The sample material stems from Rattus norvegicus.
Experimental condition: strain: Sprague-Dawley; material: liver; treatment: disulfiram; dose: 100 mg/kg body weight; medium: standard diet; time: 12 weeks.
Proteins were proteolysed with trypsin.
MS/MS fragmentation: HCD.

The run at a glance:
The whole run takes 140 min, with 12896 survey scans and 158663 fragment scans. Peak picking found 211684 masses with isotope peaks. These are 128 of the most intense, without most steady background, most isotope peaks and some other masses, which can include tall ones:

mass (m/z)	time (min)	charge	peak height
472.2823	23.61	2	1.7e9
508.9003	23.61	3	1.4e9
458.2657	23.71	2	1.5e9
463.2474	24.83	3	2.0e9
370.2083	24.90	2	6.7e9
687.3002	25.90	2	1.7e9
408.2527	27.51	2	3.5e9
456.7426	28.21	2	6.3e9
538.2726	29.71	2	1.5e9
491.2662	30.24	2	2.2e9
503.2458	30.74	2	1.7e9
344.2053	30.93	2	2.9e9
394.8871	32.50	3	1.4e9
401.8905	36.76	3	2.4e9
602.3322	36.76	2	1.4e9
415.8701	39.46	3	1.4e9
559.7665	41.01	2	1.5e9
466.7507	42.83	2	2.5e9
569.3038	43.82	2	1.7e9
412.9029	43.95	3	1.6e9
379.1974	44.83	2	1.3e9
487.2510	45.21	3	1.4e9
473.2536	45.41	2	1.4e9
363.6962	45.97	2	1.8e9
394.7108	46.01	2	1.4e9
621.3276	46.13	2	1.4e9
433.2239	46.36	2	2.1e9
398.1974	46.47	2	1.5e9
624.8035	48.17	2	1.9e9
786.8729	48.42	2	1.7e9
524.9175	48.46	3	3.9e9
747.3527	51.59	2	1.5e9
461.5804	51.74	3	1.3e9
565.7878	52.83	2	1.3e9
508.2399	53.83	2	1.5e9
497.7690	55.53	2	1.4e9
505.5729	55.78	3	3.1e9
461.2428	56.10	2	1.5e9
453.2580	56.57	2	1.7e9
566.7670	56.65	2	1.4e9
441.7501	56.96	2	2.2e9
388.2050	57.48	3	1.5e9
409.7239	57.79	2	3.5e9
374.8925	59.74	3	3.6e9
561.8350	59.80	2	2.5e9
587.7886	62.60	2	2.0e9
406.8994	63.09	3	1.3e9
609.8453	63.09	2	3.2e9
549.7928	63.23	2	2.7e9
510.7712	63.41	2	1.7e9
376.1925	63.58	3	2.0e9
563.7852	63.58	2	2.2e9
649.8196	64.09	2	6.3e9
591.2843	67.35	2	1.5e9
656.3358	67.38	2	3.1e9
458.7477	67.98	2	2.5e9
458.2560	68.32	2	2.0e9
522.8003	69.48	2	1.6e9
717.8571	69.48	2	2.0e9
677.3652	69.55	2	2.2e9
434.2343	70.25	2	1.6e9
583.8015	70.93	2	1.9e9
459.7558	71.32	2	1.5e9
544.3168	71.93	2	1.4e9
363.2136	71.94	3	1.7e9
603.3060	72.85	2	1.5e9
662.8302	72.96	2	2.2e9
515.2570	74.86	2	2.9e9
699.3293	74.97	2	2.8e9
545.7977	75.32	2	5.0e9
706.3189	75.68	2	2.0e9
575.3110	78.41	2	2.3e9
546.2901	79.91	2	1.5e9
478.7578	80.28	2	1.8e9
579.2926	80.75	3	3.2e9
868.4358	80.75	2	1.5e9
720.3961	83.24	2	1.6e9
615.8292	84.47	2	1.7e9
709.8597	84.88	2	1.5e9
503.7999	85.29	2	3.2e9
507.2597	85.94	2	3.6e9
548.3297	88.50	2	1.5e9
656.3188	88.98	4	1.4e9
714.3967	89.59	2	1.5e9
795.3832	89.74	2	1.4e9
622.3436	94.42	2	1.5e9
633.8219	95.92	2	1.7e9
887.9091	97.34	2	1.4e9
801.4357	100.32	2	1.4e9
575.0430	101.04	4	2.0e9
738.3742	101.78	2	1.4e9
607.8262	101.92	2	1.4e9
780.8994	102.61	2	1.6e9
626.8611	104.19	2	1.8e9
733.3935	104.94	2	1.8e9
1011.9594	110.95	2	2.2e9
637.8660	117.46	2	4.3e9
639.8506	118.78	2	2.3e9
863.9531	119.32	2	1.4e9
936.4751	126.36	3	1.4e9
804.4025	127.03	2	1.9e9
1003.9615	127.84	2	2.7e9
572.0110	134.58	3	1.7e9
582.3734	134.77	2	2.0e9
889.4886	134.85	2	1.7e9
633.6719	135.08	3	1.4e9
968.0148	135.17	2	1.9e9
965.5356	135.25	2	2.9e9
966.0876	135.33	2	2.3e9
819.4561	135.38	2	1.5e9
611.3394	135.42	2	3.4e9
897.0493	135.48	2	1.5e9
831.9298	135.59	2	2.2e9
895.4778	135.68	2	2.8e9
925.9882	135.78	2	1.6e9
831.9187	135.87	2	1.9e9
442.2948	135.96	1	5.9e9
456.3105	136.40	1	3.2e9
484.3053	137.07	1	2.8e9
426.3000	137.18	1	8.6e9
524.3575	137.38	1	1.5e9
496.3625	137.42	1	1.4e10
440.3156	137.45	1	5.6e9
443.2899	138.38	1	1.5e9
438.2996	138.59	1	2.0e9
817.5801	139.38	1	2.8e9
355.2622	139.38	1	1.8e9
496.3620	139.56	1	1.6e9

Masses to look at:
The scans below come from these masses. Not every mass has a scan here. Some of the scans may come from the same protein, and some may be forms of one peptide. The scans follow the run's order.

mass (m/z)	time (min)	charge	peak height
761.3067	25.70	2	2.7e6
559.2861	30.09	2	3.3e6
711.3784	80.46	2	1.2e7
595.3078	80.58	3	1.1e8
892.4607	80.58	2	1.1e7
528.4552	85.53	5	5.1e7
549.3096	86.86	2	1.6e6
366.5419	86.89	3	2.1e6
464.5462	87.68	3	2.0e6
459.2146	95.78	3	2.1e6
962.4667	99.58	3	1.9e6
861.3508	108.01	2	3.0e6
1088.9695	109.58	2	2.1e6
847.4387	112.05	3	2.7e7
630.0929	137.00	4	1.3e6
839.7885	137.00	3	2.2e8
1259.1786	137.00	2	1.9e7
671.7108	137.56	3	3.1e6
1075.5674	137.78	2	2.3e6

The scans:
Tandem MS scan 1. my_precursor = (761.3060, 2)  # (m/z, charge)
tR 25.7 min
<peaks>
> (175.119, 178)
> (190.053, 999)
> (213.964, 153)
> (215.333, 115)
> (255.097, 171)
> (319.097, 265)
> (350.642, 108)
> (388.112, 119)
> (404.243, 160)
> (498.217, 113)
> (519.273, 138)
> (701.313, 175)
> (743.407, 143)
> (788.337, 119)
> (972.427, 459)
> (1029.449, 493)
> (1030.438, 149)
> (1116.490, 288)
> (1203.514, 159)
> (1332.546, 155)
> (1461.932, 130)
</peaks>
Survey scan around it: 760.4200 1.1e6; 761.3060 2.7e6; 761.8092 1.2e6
Peak labels: 175.12 -> y(1) +R | 701.31 -> y(6) | 788.34 -> y(7) +S | 972.43 -> y(9) +PS | 1029.45 -> y(10) +G | 1116.49 -> y(11) +S | 1203.51 -> y(12) +S | 1332.55 -> y(13) +E | 190.05 -> b(1) +(ac)-M(ox) | 319.10 -> b(2) +E | 255.10 -> b(2)-CH4SO | 388.11 -> b(3)-H2O
Proposed peptide: (ac)-M(ox)ESSGPSSC(cam)HSAAR
Confidence: high
Lower-ranked matches: none in contention
Source protein: Aminopeptidase B (Rnpep, O09175)

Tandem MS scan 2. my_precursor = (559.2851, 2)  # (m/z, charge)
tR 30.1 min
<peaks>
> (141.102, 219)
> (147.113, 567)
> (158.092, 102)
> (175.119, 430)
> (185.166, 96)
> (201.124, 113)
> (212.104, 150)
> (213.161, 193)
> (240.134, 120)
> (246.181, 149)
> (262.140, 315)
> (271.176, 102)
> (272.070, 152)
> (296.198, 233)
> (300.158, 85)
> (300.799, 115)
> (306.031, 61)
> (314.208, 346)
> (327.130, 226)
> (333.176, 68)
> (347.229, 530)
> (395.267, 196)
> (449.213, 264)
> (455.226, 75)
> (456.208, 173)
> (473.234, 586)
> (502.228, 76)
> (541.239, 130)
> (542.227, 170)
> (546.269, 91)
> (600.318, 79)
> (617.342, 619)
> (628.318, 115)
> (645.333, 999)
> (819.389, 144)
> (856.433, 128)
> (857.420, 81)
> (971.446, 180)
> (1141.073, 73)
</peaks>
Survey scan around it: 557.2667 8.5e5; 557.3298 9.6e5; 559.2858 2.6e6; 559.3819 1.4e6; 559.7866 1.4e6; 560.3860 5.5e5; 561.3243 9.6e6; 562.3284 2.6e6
Peak labels: 147.11 -> y(1) +K | 262.14 -> y(2) +D | 473.23 -> y(4) +PN | 449.21 -> b(3) +RYE | 546.27 -> b(4) +P | 645.33 -> b(5) +V | 856.43 -> b(7) +PN | 971.45 -> b(8) +D | 455.23 -> y(4)-H2O | 456.21 -> y(4)-NH3 | 628.32 -> b(5)-NH3 | 617.34 -> a(5) | 212.10 -> PN internal | 327.13 -> PND internal
Proposed peptide: RYEPVPNDK
Confidence: high
Lower-ranked matches: none in contention
Source protein: Shiftless antiviral inhibitor of ribosomal frameshifting protein homolog (Shfl, Q5RJN4)

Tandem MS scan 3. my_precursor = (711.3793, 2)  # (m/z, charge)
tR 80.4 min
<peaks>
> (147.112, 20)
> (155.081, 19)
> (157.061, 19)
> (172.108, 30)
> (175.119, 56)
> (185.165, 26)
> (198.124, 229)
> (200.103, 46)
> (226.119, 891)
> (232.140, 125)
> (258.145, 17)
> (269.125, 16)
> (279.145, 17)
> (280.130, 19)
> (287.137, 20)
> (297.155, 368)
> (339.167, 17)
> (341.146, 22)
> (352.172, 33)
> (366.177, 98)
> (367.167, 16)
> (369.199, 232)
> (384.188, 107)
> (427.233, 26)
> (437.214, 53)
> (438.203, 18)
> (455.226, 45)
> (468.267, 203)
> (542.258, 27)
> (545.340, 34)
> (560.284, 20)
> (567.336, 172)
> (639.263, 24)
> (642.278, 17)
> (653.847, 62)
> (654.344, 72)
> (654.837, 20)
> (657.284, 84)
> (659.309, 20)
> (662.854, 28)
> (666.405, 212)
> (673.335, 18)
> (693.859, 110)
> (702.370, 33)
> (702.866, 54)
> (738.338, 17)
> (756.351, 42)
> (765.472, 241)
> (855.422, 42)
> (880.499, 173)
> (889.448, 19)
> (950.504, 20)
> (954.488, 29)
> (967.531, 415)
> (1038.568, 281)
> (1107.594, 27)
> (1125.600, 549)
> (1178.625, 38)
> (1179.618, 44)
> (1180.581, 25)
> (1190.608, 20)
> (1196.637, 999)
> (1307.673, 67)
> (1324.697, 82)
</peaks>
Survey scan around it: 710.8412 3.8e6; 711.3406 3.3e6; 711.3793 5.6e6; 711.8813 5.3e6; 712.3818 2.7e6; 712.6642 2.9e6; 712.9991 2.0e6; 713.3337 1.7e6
Peak labels: 175.12 -> y(1) +R | 232.14 -> y(2) +G | 369.20 -> y(3) +H | 468.27 -> y(4) +V | 567.34 -> y(5) +V | 666.41 -> y(6) +V | 765.47 -> y(7) +V | 880.50 -> y(8) +D | 967.53 -> y(9) +S | 1038.57 -> y(10) +A | 1125.60 -> y(11) +S | 1196.64 -> y(12) +A | 1324.70 -> y(13) +Q | 662.85 -> y(13)²⁺ | 226.12 -> b(2) +PQ | 297.16 -> b(3) +A | 384.19 -> b(4) +S | 455.23 -> b(5) +A | 542.26 -> b(6) +S | 657.28 -> b(7) +D | 756.35 -> b(8) +V | 855.42 -> b(9) +V | 954.49 -> b(10) +V | 1190.61 -> b(12) +VH | 352.17 -> y(3)-NH3 | 950.50 -> y(9)-NH3 | 1107.59 -> y(11)-H2O | 1178.63 -> y(12)-H2O | 1179.62 -> y(12)-NH3 | 1307.67 -> y(13)-NH3 | 653.85 -> y(13)-H2O²⁺ | 654.34 -> y(13)-NH3²⁺ | 279.15 -> b(3)-H2O | 280.13 -> b(3)-NH3 | 366.18 -> b(4)-H2O | 437.21 -> b(5)-H2O | 438.20 -> b(5)-NH3 | 738.34 -> b(8)-H2O | 198.12 -> a(2) | 427.23 -> a(5) | 702.37 -> precursor-H2O²⁺ | 702.87 -> precursor-NH3²⁺ | 172.11 -> QA-CO internal | 200.10 -> QA internal | 269.13 -> QAS-H2O internal | 287.14 -> QAS internal
Proposed peptide: PQASASDVVVVHGR
Confidence: high
Lower-ranked matches: none in contention
Source protein: 3-ketoacyl-CoA thiolase B, peroxisomal (Acaa1b, P07871) (or a close relative)

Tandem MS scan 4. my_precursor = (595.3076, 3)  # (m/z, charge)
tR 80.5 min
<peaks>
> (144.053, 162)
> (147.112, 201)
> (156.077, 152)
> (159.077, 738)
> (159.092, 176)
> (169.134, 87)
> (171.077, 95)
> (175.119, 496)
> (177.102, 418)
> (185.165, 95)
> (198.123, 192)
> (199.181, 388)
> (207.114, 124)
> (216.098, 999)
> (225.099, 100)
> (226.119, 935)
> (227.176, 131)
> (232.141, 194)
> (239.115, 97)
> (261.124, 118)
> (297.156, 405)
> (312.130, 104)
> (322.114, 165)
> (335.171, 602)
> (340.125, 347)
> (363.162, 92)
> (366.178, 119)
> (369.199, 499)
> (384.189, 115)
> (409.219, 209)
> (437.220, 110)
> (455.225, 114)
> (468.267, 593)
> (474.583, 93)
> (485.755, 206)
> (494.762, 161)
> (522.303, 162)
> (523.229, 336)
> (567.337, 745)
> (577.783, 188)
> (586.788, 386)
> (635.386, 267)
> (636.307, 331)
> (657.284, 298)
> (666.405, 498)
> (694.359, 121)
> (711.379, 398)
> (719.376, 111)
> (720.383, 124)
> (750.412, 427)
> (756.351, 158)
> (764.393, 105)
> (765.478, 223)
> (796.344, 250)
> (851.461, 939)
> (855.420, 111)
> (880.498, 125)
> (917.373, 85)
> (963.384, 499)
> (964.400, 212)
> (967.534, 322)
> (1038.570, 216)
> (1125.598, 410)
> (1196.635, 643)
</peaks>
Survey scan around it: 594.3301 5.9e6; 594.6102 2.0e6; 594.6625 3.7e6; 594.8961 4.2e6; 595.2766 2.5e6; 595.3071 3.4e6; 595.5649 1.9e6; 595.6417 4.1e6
Against scan 3, this peptide measures about 362.16 Da heavier. Recurring here: that scan's y(5), y(6), y(7), y(8), y(9), y(10), y(11) and y(12).
Peak labels: 175.12 -> y(1) +R | 232.14 -> y(2) +G | 369.20 -> y(3) +H | 468.27 -> y(4) +V | 567.34 -> y(5) +V | 666.41 -> y(6) +V | 765.48 -> y(7) +V | 880.50 -> y(8) +D | 967.53 -> y(9) +S | 1038.57 -> y(10) +A | 1125.60 -> y(11) +S | 1196.64 -> y(12) +A | 711.38 -> y(14)²⁺ +PQ | 159.08 -> b(2) +SA | 216.10 -> b(3) +G | 297.16 -> PQA internal | 384.19 -> PQAS internal | 455.23 -> PQASA internal
Proposed peptide: SAGFPQASASDVVVVHGR
Confidence: high
Lower-ranked matches: none in contention
Source protein: 3-ketoacyl-CoA thiolase B, peroxisomal (Acaa1b, P07871)

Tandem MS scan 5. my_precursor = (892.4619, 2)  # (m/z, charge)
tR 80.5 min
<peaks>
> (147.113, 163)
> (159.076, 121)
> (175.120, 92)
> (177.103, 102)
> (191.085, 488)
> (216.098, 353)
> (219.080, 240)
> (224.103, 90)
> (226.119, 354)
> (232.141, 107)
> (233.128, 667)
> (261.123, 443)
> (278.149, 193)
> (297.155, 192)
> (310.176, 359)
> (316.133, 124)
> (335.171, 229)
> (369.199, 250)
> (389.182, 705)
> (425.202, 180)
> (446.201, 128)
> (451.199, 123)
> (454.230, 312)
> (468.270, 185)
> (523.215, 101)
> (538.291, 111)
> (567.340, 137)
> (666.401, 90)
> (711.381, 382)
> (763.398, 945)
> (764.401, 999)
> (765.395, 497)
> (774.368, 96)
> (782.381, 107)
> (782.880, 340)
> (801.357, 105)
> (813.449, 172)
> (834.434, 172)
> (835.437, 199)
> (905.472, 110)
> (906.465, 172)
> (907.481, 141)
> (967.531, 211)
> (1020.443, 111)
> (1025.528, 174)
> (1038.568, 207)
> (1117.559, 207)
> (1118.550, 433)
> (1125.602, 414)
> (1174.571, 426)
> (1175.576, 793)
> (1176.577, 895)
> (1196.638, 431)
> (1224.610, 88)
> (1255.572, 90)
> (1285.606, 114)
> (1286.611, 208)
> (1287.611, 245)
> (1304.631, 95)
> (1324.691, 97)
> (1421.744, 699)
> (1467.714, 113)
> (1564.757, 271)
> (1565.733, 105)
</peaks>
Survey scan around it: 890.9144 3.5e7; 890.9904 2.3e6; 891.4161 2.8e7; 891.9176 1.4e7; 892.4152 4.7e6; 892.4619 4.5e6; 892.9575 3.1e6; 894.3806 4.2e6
Same neutral mass as scan 4, at another charge and at about the same time. Recurring here: that scan's y(4), y(5), y(6), y(9), y(10), y(11), y(12) and y(14)²⁺.
Peak labels: 175.12 -> y(1) +R | 232.14 -> y(2) +G | 369.20 -> y(3) +H | 468.27 -> y(4) +V | 567.34 -> y(5) +V | 666.40 -> y(6) +V | 967.53 -> y(9) +SDV | 1038.57 -> y(10) +A | 1125.60 -> y(11) +S | 1196.64 -> y(12) +A | 1324.69 -> y(13) +Q | 1421.74 -> y(14) +P | 711.38 -> y(14)²⁺ | 159.08 -> b(2) +SA | 216.10 -> b(3) +G | 297.16 -> PQA internal
Proposed peptide: SAGFPQASASDVVVVHGR
Confidence: high
Lower-ranked matches: none in contention
Source protein: 3-ketoacyl-CoA thiolase B, peroxisomal (Acaa1b, P07871)

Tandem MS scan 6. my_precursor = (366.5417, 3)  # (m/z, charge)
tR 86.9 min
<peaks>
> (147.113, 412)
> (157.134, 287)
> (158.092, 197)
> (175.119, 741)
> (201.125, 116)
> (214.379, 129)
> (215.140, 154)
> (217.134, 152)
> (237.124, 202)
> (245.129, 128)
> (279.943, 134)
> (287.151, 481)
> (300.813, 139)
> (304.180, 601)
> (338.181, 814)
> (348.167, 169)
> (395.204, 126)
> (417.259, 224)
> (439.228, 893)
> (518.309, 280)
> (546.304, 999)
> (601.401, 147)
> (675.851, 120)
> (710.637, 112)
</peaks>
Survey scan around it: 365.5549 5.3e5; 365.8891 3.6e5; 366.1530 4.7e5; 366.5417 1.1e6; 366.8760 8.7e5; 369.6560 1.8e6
Peak labels: 175.12 -> y(1) +R | 338.18 -> y(2) +Y | 439.23 -> y(3) +T | 304.18 -> b(2) +FR | 417.26 -> b(3) +L | 546.30 -> b(4) +E | 158.09 -> y(1)-NH3 | 287.15 -> b(2)-NH3 | 518.31 -> a(4) | 215.14 -> LT internal
Proposed peptide: FRLELTYR
Confidence: high
Lower-ranked matches: none in contention
Source protein: Aminopeptidase B (Rnpep, O09175)

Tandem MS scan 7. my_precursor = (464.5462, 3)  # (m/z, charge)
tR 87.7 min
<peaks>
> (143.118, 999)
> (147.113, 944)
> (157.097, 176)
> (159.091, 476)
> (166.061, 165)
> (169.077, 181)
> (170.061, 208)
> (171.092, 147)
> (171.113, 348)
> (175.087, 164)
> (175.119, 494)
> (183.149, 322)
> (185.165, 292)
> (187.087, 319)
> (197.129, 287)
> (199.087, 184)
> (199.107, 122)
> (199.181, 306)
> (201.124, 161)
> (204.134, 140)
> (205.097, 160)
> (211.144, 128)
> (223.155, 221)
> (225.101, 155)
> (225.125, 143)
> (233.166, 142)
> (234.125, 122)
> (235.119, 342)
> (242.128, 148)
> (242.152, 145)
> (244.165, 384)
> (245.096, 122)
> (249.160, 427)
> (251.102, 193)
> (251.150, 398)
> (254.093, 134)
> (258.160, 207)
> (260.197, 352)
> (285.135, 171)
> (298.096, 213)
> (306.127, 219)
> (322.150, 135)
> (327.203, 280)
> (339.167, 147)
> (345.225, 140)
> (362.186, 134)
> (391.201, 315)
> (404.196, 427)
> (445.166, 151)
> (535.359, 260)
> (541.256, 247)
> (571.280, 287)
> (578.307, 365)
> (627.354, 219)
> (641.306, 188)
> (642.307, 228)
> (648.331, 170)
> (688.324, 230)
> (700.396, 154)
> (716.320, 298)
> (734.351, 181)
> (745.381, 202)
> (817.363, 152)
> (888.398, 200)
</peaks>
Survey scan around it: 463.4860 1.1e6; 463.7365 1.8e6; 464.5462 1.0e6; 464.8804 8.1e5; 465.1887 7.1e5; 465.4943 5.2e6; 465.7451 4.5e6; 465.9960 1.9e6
Peak labels: 147.11 -> y(1) +K | 244.17 -> y(2) +P | 404.20 -> y(3) +C(cam) | 541.26 -> y(4) +H | 688.32 -> y(5) +F | 817.36 -> y(6) +E | 888.40 -> y(7) +A | 306.13 -> a(2) | 242.15 -> GLA internal | 445.17 -> FHC(cam) internal | 159.09 -> imm W
Proposed peptide: M(ox)WGLAEFHC(cam)PK
Confidence: high
Lower-ranked matches: none in contention
Source protein: Shiftless antiviral inhibitor of ribosomal frameshifting protein homolog (Shfl, Q5RJN4)

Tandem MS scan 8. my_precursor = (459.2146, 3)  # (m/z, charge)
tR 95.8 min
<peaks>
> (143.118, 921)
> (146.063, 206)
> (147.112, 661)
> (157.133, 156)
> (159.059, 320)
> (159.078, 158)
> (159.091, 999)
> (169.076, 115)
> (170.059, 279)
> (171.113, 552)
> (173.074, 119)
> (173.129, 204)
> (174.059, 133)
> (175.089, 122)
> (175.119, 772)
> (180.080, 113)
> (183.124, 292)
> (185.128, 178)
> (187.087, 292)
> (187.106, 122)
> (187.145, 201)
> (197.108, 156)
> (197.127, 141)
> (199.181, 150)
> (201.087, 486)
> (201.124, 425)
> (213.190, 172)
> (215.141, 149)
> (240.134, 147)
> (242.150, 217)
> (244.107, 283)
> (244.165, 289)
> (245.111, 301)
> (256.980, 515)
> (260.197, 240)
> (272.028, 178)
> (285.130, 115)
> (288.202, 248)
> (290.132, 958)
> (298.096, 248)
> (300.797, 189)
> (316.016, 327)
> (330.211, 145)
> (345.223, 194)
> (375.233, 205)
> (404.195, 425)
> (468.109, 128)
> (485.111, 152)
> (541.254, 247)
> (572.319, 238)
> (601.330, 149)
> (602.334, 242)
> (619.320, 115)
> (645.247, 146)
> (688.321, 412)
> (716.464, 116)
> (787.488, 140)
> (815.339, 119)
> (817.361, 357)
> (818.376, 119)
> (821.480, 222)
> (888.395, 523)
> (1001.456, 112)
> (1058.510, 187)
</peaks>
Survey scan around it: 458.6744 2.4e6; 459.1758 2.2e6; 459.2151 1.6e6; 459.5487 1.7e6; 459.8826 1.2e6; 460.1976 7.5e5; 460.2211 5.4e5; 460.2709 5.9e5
Relative to scan 7, the neutral mass is about 15.99 Da lighter. Shared peaks include that scan's y(1), y(2), y(3), y(4), y(6) and y(7).
Peak labels: 147.11 -> y(1) +K | 244.17 -> y(2) +P | 404.20 -> y(3) +C(cam) | 541.25 -> y(4) +H | 817.36 -> y(6) +EF | 888.40 -> y(7) +A | 1058.51 -> y(9) +GL | 290.13 -> a(2) | 688.32 -> precursor²⁺ | 242.15 -> GLA internal | 159.09 -> imm W
Proposed peptide: MWGLAEFHC(cam)PK
Confidence: high
Lower-ranked matches: none in contention
Source protein: Shiftless antiviral inhibitor of ribosomal frameshifting protein homolog (Shfl, Q5RJN4)

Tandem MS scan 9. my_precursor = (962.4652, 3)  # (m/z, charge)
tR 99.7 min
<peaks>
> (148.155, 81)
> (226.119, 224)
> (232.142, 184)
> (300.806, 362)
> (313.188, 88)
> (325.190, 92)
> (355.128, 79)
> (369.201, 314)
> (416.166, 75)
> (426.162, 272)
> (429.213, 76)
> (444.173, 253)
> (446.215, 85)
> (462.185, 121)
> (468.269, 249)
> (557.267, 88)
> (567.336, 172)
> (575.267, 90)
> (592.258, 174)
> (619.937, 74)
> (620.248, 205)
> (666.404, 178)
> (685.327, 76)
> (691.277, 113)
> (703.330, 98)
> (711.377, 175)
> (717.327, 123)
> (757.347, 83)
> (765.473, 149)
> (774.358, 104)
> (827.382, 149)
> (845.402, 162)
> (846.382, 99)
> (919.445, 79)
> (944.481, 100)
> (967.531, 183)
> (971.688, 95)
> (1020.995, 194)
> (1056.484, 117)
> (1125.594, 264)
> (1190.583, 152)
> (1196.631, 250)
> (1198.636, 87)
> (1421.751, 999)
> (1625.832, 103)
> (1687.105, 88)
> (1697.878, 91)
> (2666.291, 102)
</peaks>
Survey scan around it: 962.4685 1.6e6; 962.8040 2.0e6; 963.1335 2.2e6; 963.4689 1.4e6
Relative to scan 5, this peptide measures about 1101.46 Da heavier. Shared peaks include that scan's y(4), y(5), y(6), y(9), y(11), y(12), y(14) and y(14)²⁺.
Peak labels: 232.14 -> y(2) +GR | 369.20 -> y(3) +H | 468.27 -> y(4) +V | 567.34 -> y(5) +V | 666.40 -> y(6) +V | 765.47 -> y(7) +V | 967.53 -> y(9) +SD | 1125.59 -> y(11) +SA | 1196.63 -> y(12) +A | 1421.75 -> y(14) +PQ | 711.38 -> y(14)²⁺ | 1625.83 -> y(16) +GF | 1021.00 -> y(20)²⁺ | 462.19 -> b(5) | 575.27 -> b(6) +L | 703.33 -> b(7) +Q | 774.36 -> b(8) +A | 845.40 -> b(9) +A | 325.19 -> y(6)-NH3²⁺ | 444.17 -> b(5)-H2O | 557.27 -> b(6)-H2O | 685.33 -> b(7)-H2O | 757.35 -> b(8)-NH3 | 827.38 -> b(9)-H2O | 226.12 -> PQ internal | 313.19 -> ALQ internal | 620.25 -> PC(cam)SAGF internal
Proposed peptide: ESSSALQAAPC(cam)SAGFPQASASDVVVVHGR
Confidence: high
Lower-ranked matches: none in contention
Source protein: 3-ketoacyl-CoA thiolase B, peroxisomal (Acaa1b, P07871)

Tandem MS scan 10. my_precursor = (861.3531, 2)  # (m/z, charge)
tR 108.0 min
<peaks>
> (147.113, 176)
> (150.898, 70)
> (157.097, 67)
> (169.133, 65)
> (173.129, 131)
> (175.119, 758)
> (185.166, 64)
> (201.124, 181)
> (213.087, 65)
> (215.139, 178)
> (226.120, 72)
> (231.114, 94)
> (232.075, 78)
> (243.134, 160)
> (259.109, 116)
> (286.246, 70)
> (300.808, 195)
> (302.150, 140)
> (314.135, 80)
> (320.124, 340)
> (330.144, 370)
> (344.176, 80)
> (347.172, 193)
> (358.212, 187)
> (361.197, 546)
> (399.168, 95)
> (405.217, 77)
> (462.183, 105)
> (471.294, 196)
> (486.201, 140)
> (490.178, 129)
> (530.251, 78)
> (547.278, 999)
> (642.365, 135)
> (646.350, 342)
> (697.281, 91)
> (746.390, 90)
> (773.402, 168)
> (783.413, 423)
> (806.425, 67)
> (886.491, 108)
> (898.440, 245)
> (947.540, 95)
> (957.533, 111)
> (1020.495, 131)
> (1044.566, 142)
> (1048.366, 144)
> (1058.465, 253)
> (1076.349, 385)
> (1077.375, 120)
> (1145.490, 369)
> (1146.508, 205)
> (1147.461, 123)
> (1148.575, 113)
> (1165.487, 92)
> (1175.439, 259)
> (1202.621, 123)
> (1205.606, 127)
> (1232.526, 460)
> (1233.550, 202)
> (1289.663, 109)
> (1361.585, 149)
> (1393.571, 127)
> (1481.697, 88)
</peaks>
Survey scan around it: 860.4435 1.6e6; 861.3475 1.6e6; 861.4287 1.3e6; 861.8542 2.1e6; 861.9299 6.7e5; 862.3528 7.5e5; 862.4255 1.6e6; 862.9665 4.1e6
Peak labels: 175.12 -> y(1) +R | 361.20 -> y(2) +W | 547.28 -> y(3) +W | 646.35 -> y(4) +V | 783.41 -> y(5) +H | 898.44 -> y(6) +D | 1058.47 -> y(7) +C(cam) | 1145.49 -> y(8) +S | 1232.53 -> y(9) +S | 259.11 -> b(2) +(pyro)-QF | 330.14 -> b(3) +A | 490.18 -> b(4) +C(cam) | 1076.35 -> b(9) | 1175.44 -> b(10) +V | 344.18 -> y(2)-NH3 | 530.25 -> y(3)-NH3 | 231.11 -> a(2) | 302.15 -> a(3) | 462.18 -> a(4) | 1048.37 -> a(9) | 232.08 -> AC(cam) internal
Proposed peptide: (pyro)-QFAC(cam)SSC(cam)DHVWWR
Confidence: high
Lower-ranked matches: none in contention
Source protein: Shiftless antiviral inhibitor of ribosomal frameshifting protein homolog (Shfl, Q5RJN4)

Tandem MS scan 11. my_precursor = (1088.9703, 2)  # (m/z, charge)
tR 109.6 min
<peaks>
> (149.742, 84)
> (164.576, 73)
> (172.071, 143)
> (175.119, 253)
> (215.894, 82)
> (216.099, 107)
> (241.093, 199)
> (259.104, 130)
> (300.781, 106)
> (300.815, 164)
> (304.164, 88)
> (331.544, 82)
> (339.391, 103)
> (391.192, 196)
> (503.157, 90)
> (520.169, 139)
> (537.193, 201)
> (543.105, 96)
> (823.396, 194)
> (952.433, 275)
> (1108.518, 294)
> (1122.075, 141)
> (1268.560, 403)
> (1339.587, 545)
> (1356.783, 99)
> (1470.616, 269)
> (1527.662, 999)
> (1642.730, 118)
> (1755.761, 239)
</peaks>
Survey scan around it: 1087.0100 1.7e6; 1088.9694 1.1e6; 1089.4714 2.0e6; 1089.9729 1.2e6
Peak labels: 175.12 -> y(1) +R | 304.16 -> y(2) +E | 391.19 -> y(3) +S | 823.40 -> y(7) | 952.43 -> y(8) +E | 1108.52 -> y(10) +GV | 1268.56 -> y(11) +C(cam) | 1339.59 -> y(12) +A | 1470.62 -> y(13) +M | 1527.66 -> y(14) +G | 1755.76 -> y(16) +DI | 172.07 -> b(2) +NG | 259.10 -> b(3) +S | 537.19 -> b(5) +YD | 241.09 -> b(3)-H2O | 520.17 -> b(5)-NH3
Proposed peptide: NGSYDIGMAC(cam)GVESMTLSER
Confidence: high
Lower-ranked matches: none in contention
Source protein: 3-ketoacyl-CoA thiolase B, peroxisomal (Acaa1b, P07871)

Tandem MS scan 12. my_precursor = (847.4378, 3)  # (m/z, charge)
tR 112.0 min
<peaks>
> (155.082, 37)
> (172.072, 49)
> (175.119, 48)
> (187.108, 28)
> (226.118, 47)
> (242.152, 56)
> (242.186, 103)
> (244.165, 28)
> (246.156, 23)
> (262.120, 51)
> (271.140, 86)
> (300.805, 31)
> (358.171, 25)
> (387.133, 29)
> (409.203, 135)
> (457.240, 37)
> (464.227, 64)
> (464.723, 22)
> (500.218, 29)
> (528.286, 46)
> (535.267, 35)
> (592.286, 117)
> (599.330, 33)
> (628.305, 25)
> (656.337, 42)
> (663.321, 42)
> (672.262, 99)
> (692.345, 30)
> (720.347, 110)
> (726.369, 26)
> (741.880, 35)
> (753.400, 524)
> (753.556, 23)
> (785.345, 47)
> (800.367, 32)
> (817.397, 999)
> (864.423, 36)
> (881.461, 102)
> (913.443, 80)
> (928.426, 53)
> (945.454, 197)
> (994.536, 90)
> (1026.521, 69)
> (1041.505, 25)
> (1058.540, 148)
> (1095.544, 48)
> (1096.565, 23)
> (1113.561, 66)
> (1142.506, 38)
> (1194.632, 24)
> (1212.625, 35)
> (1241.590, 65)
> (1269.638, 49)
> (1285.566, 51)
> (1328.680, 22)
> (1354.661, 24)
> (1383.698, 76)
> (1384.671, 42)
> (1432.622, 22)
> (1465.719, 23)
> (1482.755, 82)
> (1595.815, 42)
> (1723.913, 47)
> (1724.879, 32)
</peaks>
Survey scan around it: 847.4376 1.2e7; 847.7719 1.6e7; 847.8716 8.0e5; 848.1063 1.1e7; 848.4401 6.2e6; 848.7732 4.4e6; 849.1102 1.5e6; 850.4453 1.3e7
Peak labels: 175.12 -> y(1) +R | 246.16 -> y(2) +A | 464.23 -> y(4) +AM(ox) | 535.27 -> y(5) +A | 592.29 -> y(6) +G | 663.32 -> y(7) +A | 720.35 -> y(8) +G | 817.40 -> y(9) +P | 409.20 -> y(9)²⁺ | 945.45 -> y(10) +Q | 1058.54 -> y(11) +L | 1328.68 -> y(14) +GNV | 242.19 -> b(2) +LK | 628.31 -> b(5) +PEC(cam) | 913.44 -> b(8) +LGD | 1026.52 -> b(9) +I | 1113.56 -> b(10) +S | 1212.63 -> b(11) +V | 1269.64 -> b(12) +G | 1383.70 -> b(13) +N | 692.35 -> b(13)²⁺ | 1482.76 -> b(14) +V | 741.88 -> b(14)²⁺ | 1723.91 -> b(16) +LQ | 528.29 -> y(6)-CH4SO | 753.40 -> y(9)-CH4SO | 800.37 -> y(9)-NH3 | 881.46 -> y(10)-CH4SO | 928.43 -> y(10)-NH3 | 464.72 -> y(10)-NH3²⁺ | 994.54 -> y(11)-CH4SO | 1041.51 -> y(11)-NH3 | 1724.88 -> y(18)-H2O | 1095.54 -> b(10)-H2O | 1194.63 -> b(11)-H2O | 1465.72 -> b(14)-NH3 | 155.08 -> PG internal | 172.07 -> GN internal | 187.11 -> SV internal | 226.12 -> QP internal | 271.14 -> VGN internal | 358.17 -> SVGN internal | 387.13 -> PEC(cam) internal | 500.22 -> PEC(cam)L internal | 672.26 -> PEC(cam)LGD internal
Proposed peptide: LKPEC(cam)LGDISVGNVLQPGAGAAM(ox)AR
Confidence: high
Lower-ranked matches: none in contention
Source protein: 3-ketoacyl-CoA thiolase B, peroxisomal (Acaa1b, P07871)

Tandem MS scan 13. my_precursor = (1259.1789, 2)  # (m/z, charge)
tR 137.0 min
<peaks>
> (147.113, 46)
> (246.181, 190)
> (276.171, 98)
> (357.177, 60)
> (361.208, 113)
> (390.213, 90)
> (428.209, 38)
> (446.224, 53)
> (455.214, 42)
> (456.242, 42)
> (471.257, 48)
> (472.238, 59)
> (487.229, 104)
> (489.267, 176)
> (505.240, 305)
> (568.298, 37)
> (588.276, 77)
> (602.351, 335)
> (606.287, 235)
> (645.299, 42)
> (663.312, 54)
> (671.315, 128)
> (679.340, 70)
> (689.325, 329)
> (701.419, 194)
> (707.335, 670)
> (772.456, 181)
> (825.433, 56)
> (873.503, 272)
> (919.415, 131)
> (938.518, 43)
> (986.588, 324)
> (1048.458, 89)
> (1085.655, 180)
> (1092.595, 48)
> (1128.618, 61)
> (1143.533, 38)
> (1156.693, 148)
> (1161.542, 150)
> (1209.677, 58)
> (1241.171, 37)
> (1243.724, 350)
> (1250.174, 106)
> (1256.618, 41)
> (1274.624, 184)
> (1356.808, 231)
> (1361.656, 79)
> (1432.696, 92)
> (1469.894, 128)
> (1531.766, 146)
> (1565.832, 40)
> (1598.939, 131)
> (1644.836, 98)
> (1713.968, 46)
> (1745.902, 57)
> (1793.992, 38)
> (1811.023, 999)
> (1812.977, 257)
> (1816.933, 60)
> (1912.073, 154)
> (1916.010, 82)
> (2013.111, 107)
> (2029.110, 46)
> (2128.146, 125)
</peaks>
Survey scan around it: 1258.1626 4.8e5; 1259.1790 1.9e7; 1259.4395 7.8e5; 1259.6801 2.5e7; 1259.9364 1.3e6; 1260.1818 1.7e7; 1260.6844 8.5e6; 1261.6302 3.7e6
Peak labels: 147.11 -> y(1) +K | 246.18 -> y(2) +V | 361.21 -> y(3) +D | 489.27 -> y(4) +Q | 602.35 -> y(5) +L | 701.42 -> y(6) +V | 772.46 -> y(7) +A | 873.50 -> y(8) +T | 986.59 -> y(9) +L | 1085.66 -> y(10) +V | 1156.69 -> y(11) +A | 1243.72 -> y(12) +S | 1356.81 -> y(13) +L | 1469.89 -> y(14) +L | 1598.94 -> y(15) +E | 1713.97 -> y(16) +D | 1811.02 -> y(17) +P | 1912.07 -> y(18) +T | 2013.11 -> y(19) +T | 2128.15 -> y(20) +D | 1128.62 -> y(21)²⁺ +K | 390.21 -> b(4) | 505.24 -> b(5) +D | 606.29 -> b(6) +T | 707.34 -> b(7) +T | 919.42 -> b(9) +PD | 1048.46 -> b(10) +E | 1161.54 -> b(11) +L | 1274.62 -> b(12) +L | 1361.66 -> b(13) +S | 1432.70 -> b(14) +A | 1531.77 -> b(15) +V | 1644.84 -> b(16) +L | 1745.90 -> b(17) +T | 1816.93 -> b(18) +A | 1916.01 -> b(19) +V | 471.26 -> y(4)-H2O | 472.24 -> y(4)-NH3 | 1793.99 -> y(17)-NH3 | 487.23 -> b(5)-H2O | 588.28 -> b(6)-H2O | 689.33 -> b(7)-H2O | 1143.53 -> b(11)-H2O | 1256.62 -> b(12)-H2O | 679.34 -> a(7) | 1250.17 -> precursor-H2O²⁺ | 276.17 -> FK internal | 357.18 -> LQD internal | 446.22 -> KDTT internal | 455.21 -> PDEL internal | 456.24 -> VLQD internal | 568.30 -> PDELL internal
Proposed peptide: GGFKDTTPDELLSAVLTAVLQDVK
Confidence: high
Lower-ranked matches: none in contention
Source protein: 3-ketoacyl-CoA thiolase B, peroxisomal (Acaa1b, P07871) (or a close relative)

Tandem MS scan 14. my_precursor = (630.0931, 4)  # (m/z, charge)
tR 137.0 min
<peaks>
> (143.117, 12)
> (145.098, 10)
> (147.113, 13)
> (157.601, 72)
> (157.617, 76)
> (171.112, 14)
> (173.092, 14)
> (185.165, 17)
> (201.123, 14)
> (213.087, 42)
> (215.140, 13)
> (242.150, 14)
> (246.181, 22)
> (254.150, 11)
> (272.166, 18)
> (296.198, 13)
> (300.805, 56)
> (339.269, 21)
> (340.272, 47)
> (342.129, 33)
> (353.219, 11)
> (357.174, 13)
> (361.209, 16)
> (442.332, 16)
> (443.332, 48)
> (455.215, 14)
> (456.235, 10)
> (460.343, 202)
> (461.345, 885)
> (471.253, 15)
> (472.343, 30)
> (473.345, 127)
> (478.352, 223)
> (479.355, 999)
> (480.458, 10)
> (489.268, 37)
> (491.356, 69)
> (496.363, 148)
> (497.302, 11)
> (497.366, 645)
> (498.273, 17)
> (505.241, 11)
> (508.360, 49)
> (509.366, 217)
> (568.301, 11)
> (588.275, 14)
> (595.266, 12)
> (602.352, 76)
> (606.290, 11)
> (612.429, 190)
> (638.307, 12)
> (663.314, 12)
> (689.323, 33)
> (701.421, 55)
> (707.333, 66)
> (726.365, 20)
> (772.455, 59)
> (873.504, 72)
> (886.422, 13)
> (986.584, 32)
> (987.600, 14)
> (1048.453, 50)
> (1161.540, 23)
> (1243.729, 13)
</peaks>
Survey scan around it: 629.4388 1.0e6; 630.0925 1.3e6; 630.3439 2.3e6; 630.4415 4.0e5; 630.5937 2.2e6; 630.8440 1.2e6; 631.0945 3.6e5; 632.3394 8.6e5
The same neutral mass as scan 13, in a different charge state and at about the same time. The peaks in common include scan 13's y(3), y(4), y(5), y(6), y(7), y(8), y(9) and y(12).
Peak labels: 147.11 -> y(1) +K | 246.18 -> y(2) +V | 361.21 -> y(3) +D | 489.27 -> y(4) +Q | 602.35 -> y(5) +L | 701.42 -> y(6) +V | 772.46 -> y(7) +A | 873.50 -> y(8) +T | 986.58 -> y(9) +L | 1243.73 -> y(12) +SAV | 505.24 -> b(5) | 606.29 -> b(6) +T | 707.33 -> b(7) +T | 1048.45 -> b(10) +PDE | 1161.54 -> b(11) +L | 471.25 -> y(4)-H2O | 588.28 -> b(6)-H2O | 689.32 -> b(7)-H2O
Proposed peptide: GGFKDTTPDELLSAVLTAVLQDVK
Confidence: fairly high
Lower-ranked matches: none in contention
Source protein: 3-ketoacyl-CoA thiolase B, peroxisomal (Acaa1b, P07871) (or a close relative)

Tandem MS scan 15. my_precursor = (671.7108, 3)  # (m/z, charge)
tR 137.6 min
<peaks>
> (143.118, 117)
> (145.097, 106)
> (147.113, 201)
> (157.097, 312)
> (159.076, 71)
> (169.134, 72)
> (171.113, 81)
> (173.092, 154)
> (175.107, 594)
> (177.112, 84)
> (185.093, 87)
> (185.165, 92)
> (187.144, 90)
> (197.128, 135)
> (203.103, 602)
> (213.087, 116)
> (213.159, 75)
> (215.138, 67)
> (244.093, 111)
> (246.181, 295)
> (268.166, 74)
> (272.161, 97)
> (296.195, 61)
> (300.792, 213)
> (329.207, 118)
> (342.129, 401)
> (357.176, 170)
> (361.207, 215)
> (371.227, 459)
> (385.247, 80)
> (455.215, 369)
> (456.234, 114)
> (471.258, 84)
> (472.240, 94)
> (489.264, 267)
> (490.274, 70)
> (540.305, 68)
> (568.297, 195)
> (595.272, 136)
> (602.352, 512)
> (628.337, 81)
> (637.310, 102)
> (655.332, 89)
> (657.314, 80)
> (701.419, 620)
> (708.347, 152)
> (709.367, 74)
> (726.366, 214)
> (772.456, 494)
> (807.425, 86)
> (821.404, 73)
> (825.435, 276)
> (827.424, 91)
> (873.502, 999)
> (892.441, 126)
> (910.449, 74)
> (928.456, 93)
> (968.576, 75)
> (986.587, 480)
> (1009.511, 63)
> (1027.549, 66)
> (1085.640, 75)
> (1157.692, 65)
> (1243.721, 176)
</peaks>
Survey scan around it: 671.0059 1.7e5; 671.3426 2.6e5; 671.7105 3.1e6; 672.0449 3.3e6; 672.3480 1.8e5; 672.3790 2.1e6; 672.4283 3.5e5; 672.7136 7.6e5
Against scan 13, this peptide measures about 504.23 Da lighter. The peaks in common include scan 13's y(3), y(4), y(5), y(6), y(7), y(8), y(9) and y(12). Shifted by that mass: scan 13's b(7) to 203.10 (b(2) here), b(11) to 657.31 (b(6) here), b(14) to 928.46 (b(9) here).
Peak labels: 147.11 -> y(1) +K | 246.18 -> y(2) +V | 361.21 -> y(3) +D | 489.26 -> y(4) +Q | 602.35 -> y(5) +L | 701.42 -> y(6) +V | 772.46 -> y(7) +A | 873.50 -> y(8) +T | 986.59 -> y(9) +L | 1243.72 -> y(12) +SAV | 203.10 -> b(2) +TT | 657.31 -> b(6) | 928.46 -> b(9) +LSA | 471.26 -> y(4)-H2O | 472.24 -> y(4)-NH3 | 968.58 -> y(9)-H2O | 185.09 -> b(2)-H2O | 910.45 -> b(9)-H2O | 1009.51 -> b(10)-H2O | 175.11 -> a(2) | 272.16 -> a(3) | 143.12 -> AV-CO internal | 145.10 -> TA-CO internal | 159.08 -> SA internal | 171.11 -> AV internal | 173.09 -> TA internal | 185.17 -> VL-CO internal | 187.14 -> LT-CO internal | 197.13 -> LT-H2O internal | 213.09 -> PD internal | 213.16 -> VL internal | 215.14 -> LT internal | 244.09 -> QD internal | 342.13 -> PDE internal | 357.18 -> LQD internal | 371.23 -> LSAV internal | 385.25 -> LLSA internal | 455.22 -> PDEL internal | 568.30 -> PDELL internal | 655.33 -> PDELLS internal
Proposed peptide: TTPDELLSAVLTAVLQDVK
Confidence: high
Lower-ranked matches: none in contention
Source protein: 3-ketoacyl-CoA thiolase B, peroxisomal (Acaa1b, P07871) (or a close relative)

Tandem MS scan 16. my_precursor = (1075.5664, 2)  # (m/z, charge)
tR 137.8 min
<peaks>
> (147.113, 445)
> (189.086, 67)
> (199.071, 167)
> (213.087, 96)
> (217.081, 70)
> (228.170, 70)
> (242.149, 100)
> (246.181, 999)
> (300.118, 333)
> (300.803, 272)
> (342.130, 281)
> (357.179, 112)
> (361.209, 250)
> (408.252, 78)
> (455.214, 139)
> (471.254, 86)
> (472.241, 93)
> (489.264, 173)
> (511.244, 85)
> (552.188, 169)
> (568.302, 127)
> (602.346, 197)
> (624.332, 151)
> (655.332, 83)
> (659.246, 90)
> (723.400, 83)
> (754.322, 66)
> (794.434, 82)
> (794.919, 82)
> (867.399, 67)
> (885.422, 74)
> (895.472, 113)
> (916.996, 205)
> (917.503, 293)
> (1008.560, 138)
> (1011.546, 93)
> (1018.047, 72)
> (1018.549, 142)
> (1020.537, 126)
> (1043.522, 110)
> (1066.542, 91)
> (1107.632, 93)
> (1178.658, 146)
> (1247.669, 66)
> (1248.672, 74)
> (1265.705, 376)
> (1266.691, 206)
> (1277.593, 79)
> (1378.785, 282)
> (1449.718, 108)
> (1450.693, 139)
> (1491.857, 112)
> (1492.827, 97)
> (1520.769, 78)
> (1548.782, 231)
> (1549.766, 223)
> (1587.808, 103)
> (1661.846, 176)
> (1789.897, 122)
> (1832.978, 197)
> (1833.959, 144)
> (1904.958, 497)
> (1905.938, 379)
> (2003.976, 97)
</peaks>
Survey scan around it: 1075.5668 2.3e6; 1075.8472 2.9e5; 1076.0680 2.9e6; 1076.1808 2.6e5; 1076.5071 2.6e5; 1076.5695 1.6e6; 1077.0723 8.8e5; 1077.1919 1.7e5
Peak labels: no ion series assigned
Proposed peptide: unidentified

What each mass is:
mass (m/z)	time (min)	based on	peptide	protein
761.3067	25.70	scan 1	(ac)-M(ox)ESSGPSSC(cam)HSAAR	Rnpep
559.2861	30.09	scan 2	RYEPVPNDK	Shfl
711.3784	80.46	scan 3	PQASASDVVVVHGR	Acaa1b (or a close relative)
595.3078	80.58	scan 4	SAGFPQASASDVVVVHGR	Acaa1b
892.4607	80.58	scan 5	SAGFPQASASDVVVVHGR	Acaa1b
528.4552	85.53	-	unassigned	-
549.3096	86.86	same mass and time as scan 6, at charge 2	FRLELTYR	Rnpep
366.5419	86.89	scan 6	FRLELTYR	Rnpep
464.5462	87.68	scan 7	M(ox)WGLAEFHC(cam)PK	Shfl
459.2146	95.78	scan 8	MWGLAEFHC(cam)PK	Shfl
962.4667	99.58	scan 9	ESSSALQAAPC(cam)SAGFPQASASDVVVVHGR	Acaa1b
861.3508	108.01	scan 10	(pyro)-QFAC(cam)SSC(cam)DHVWWR	Shfl
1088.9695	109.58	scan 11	NGSYDIGMAC(cam)GVESMTLSER	Acaa1b
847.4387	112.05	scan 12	LKPEC(cam)LGDISVGNVLQPGAGAAM(ox)AR	Acaa1b
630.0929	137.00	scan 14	GGFKDTTPDELLSAVLTAVLQDVK	Acaa1b (or a close relative)
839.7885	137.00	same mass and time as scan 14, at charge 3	GGFKDTTPDELLSAVLTAVLQDVK	Acaa1b (or a close relative)
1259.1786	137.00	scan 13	GGFKDTTPDELLSAVLTAVLQDVK	Acaa1b (or a close relative)
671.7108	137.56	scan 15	TTPDELLSAVLTAVLQDVK	Acaa1b (or a close relative)
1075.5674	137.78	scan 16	unassigned	-

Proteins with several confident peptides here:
- Scans 1 and 6: 2 peptides of Aminopeptidase B (Rnpep, O09175). These scans cover residues 1-14 and 136-143 of its 650 residues.
- Scans 2, 7, 8 and 10: 3 peptides of Shiftless antiviral inhibitor of ribosomal frameshifting protein homolog (Shfl, Q5RJN4). These scans cover residues 109-121 and 138-157 of its 163 residues.
- Scans 3, 4, 5, 9, 11, 12, 13, 14 and 15: 7 peptides of 3-ketoacyl-CoA thiolase B, peroxisomal (Acaa1b, P07871). These scans cover residues 16-44, 54-102 and 139-158 of its 424 residues. 3 of the peptides could also come from a close relative.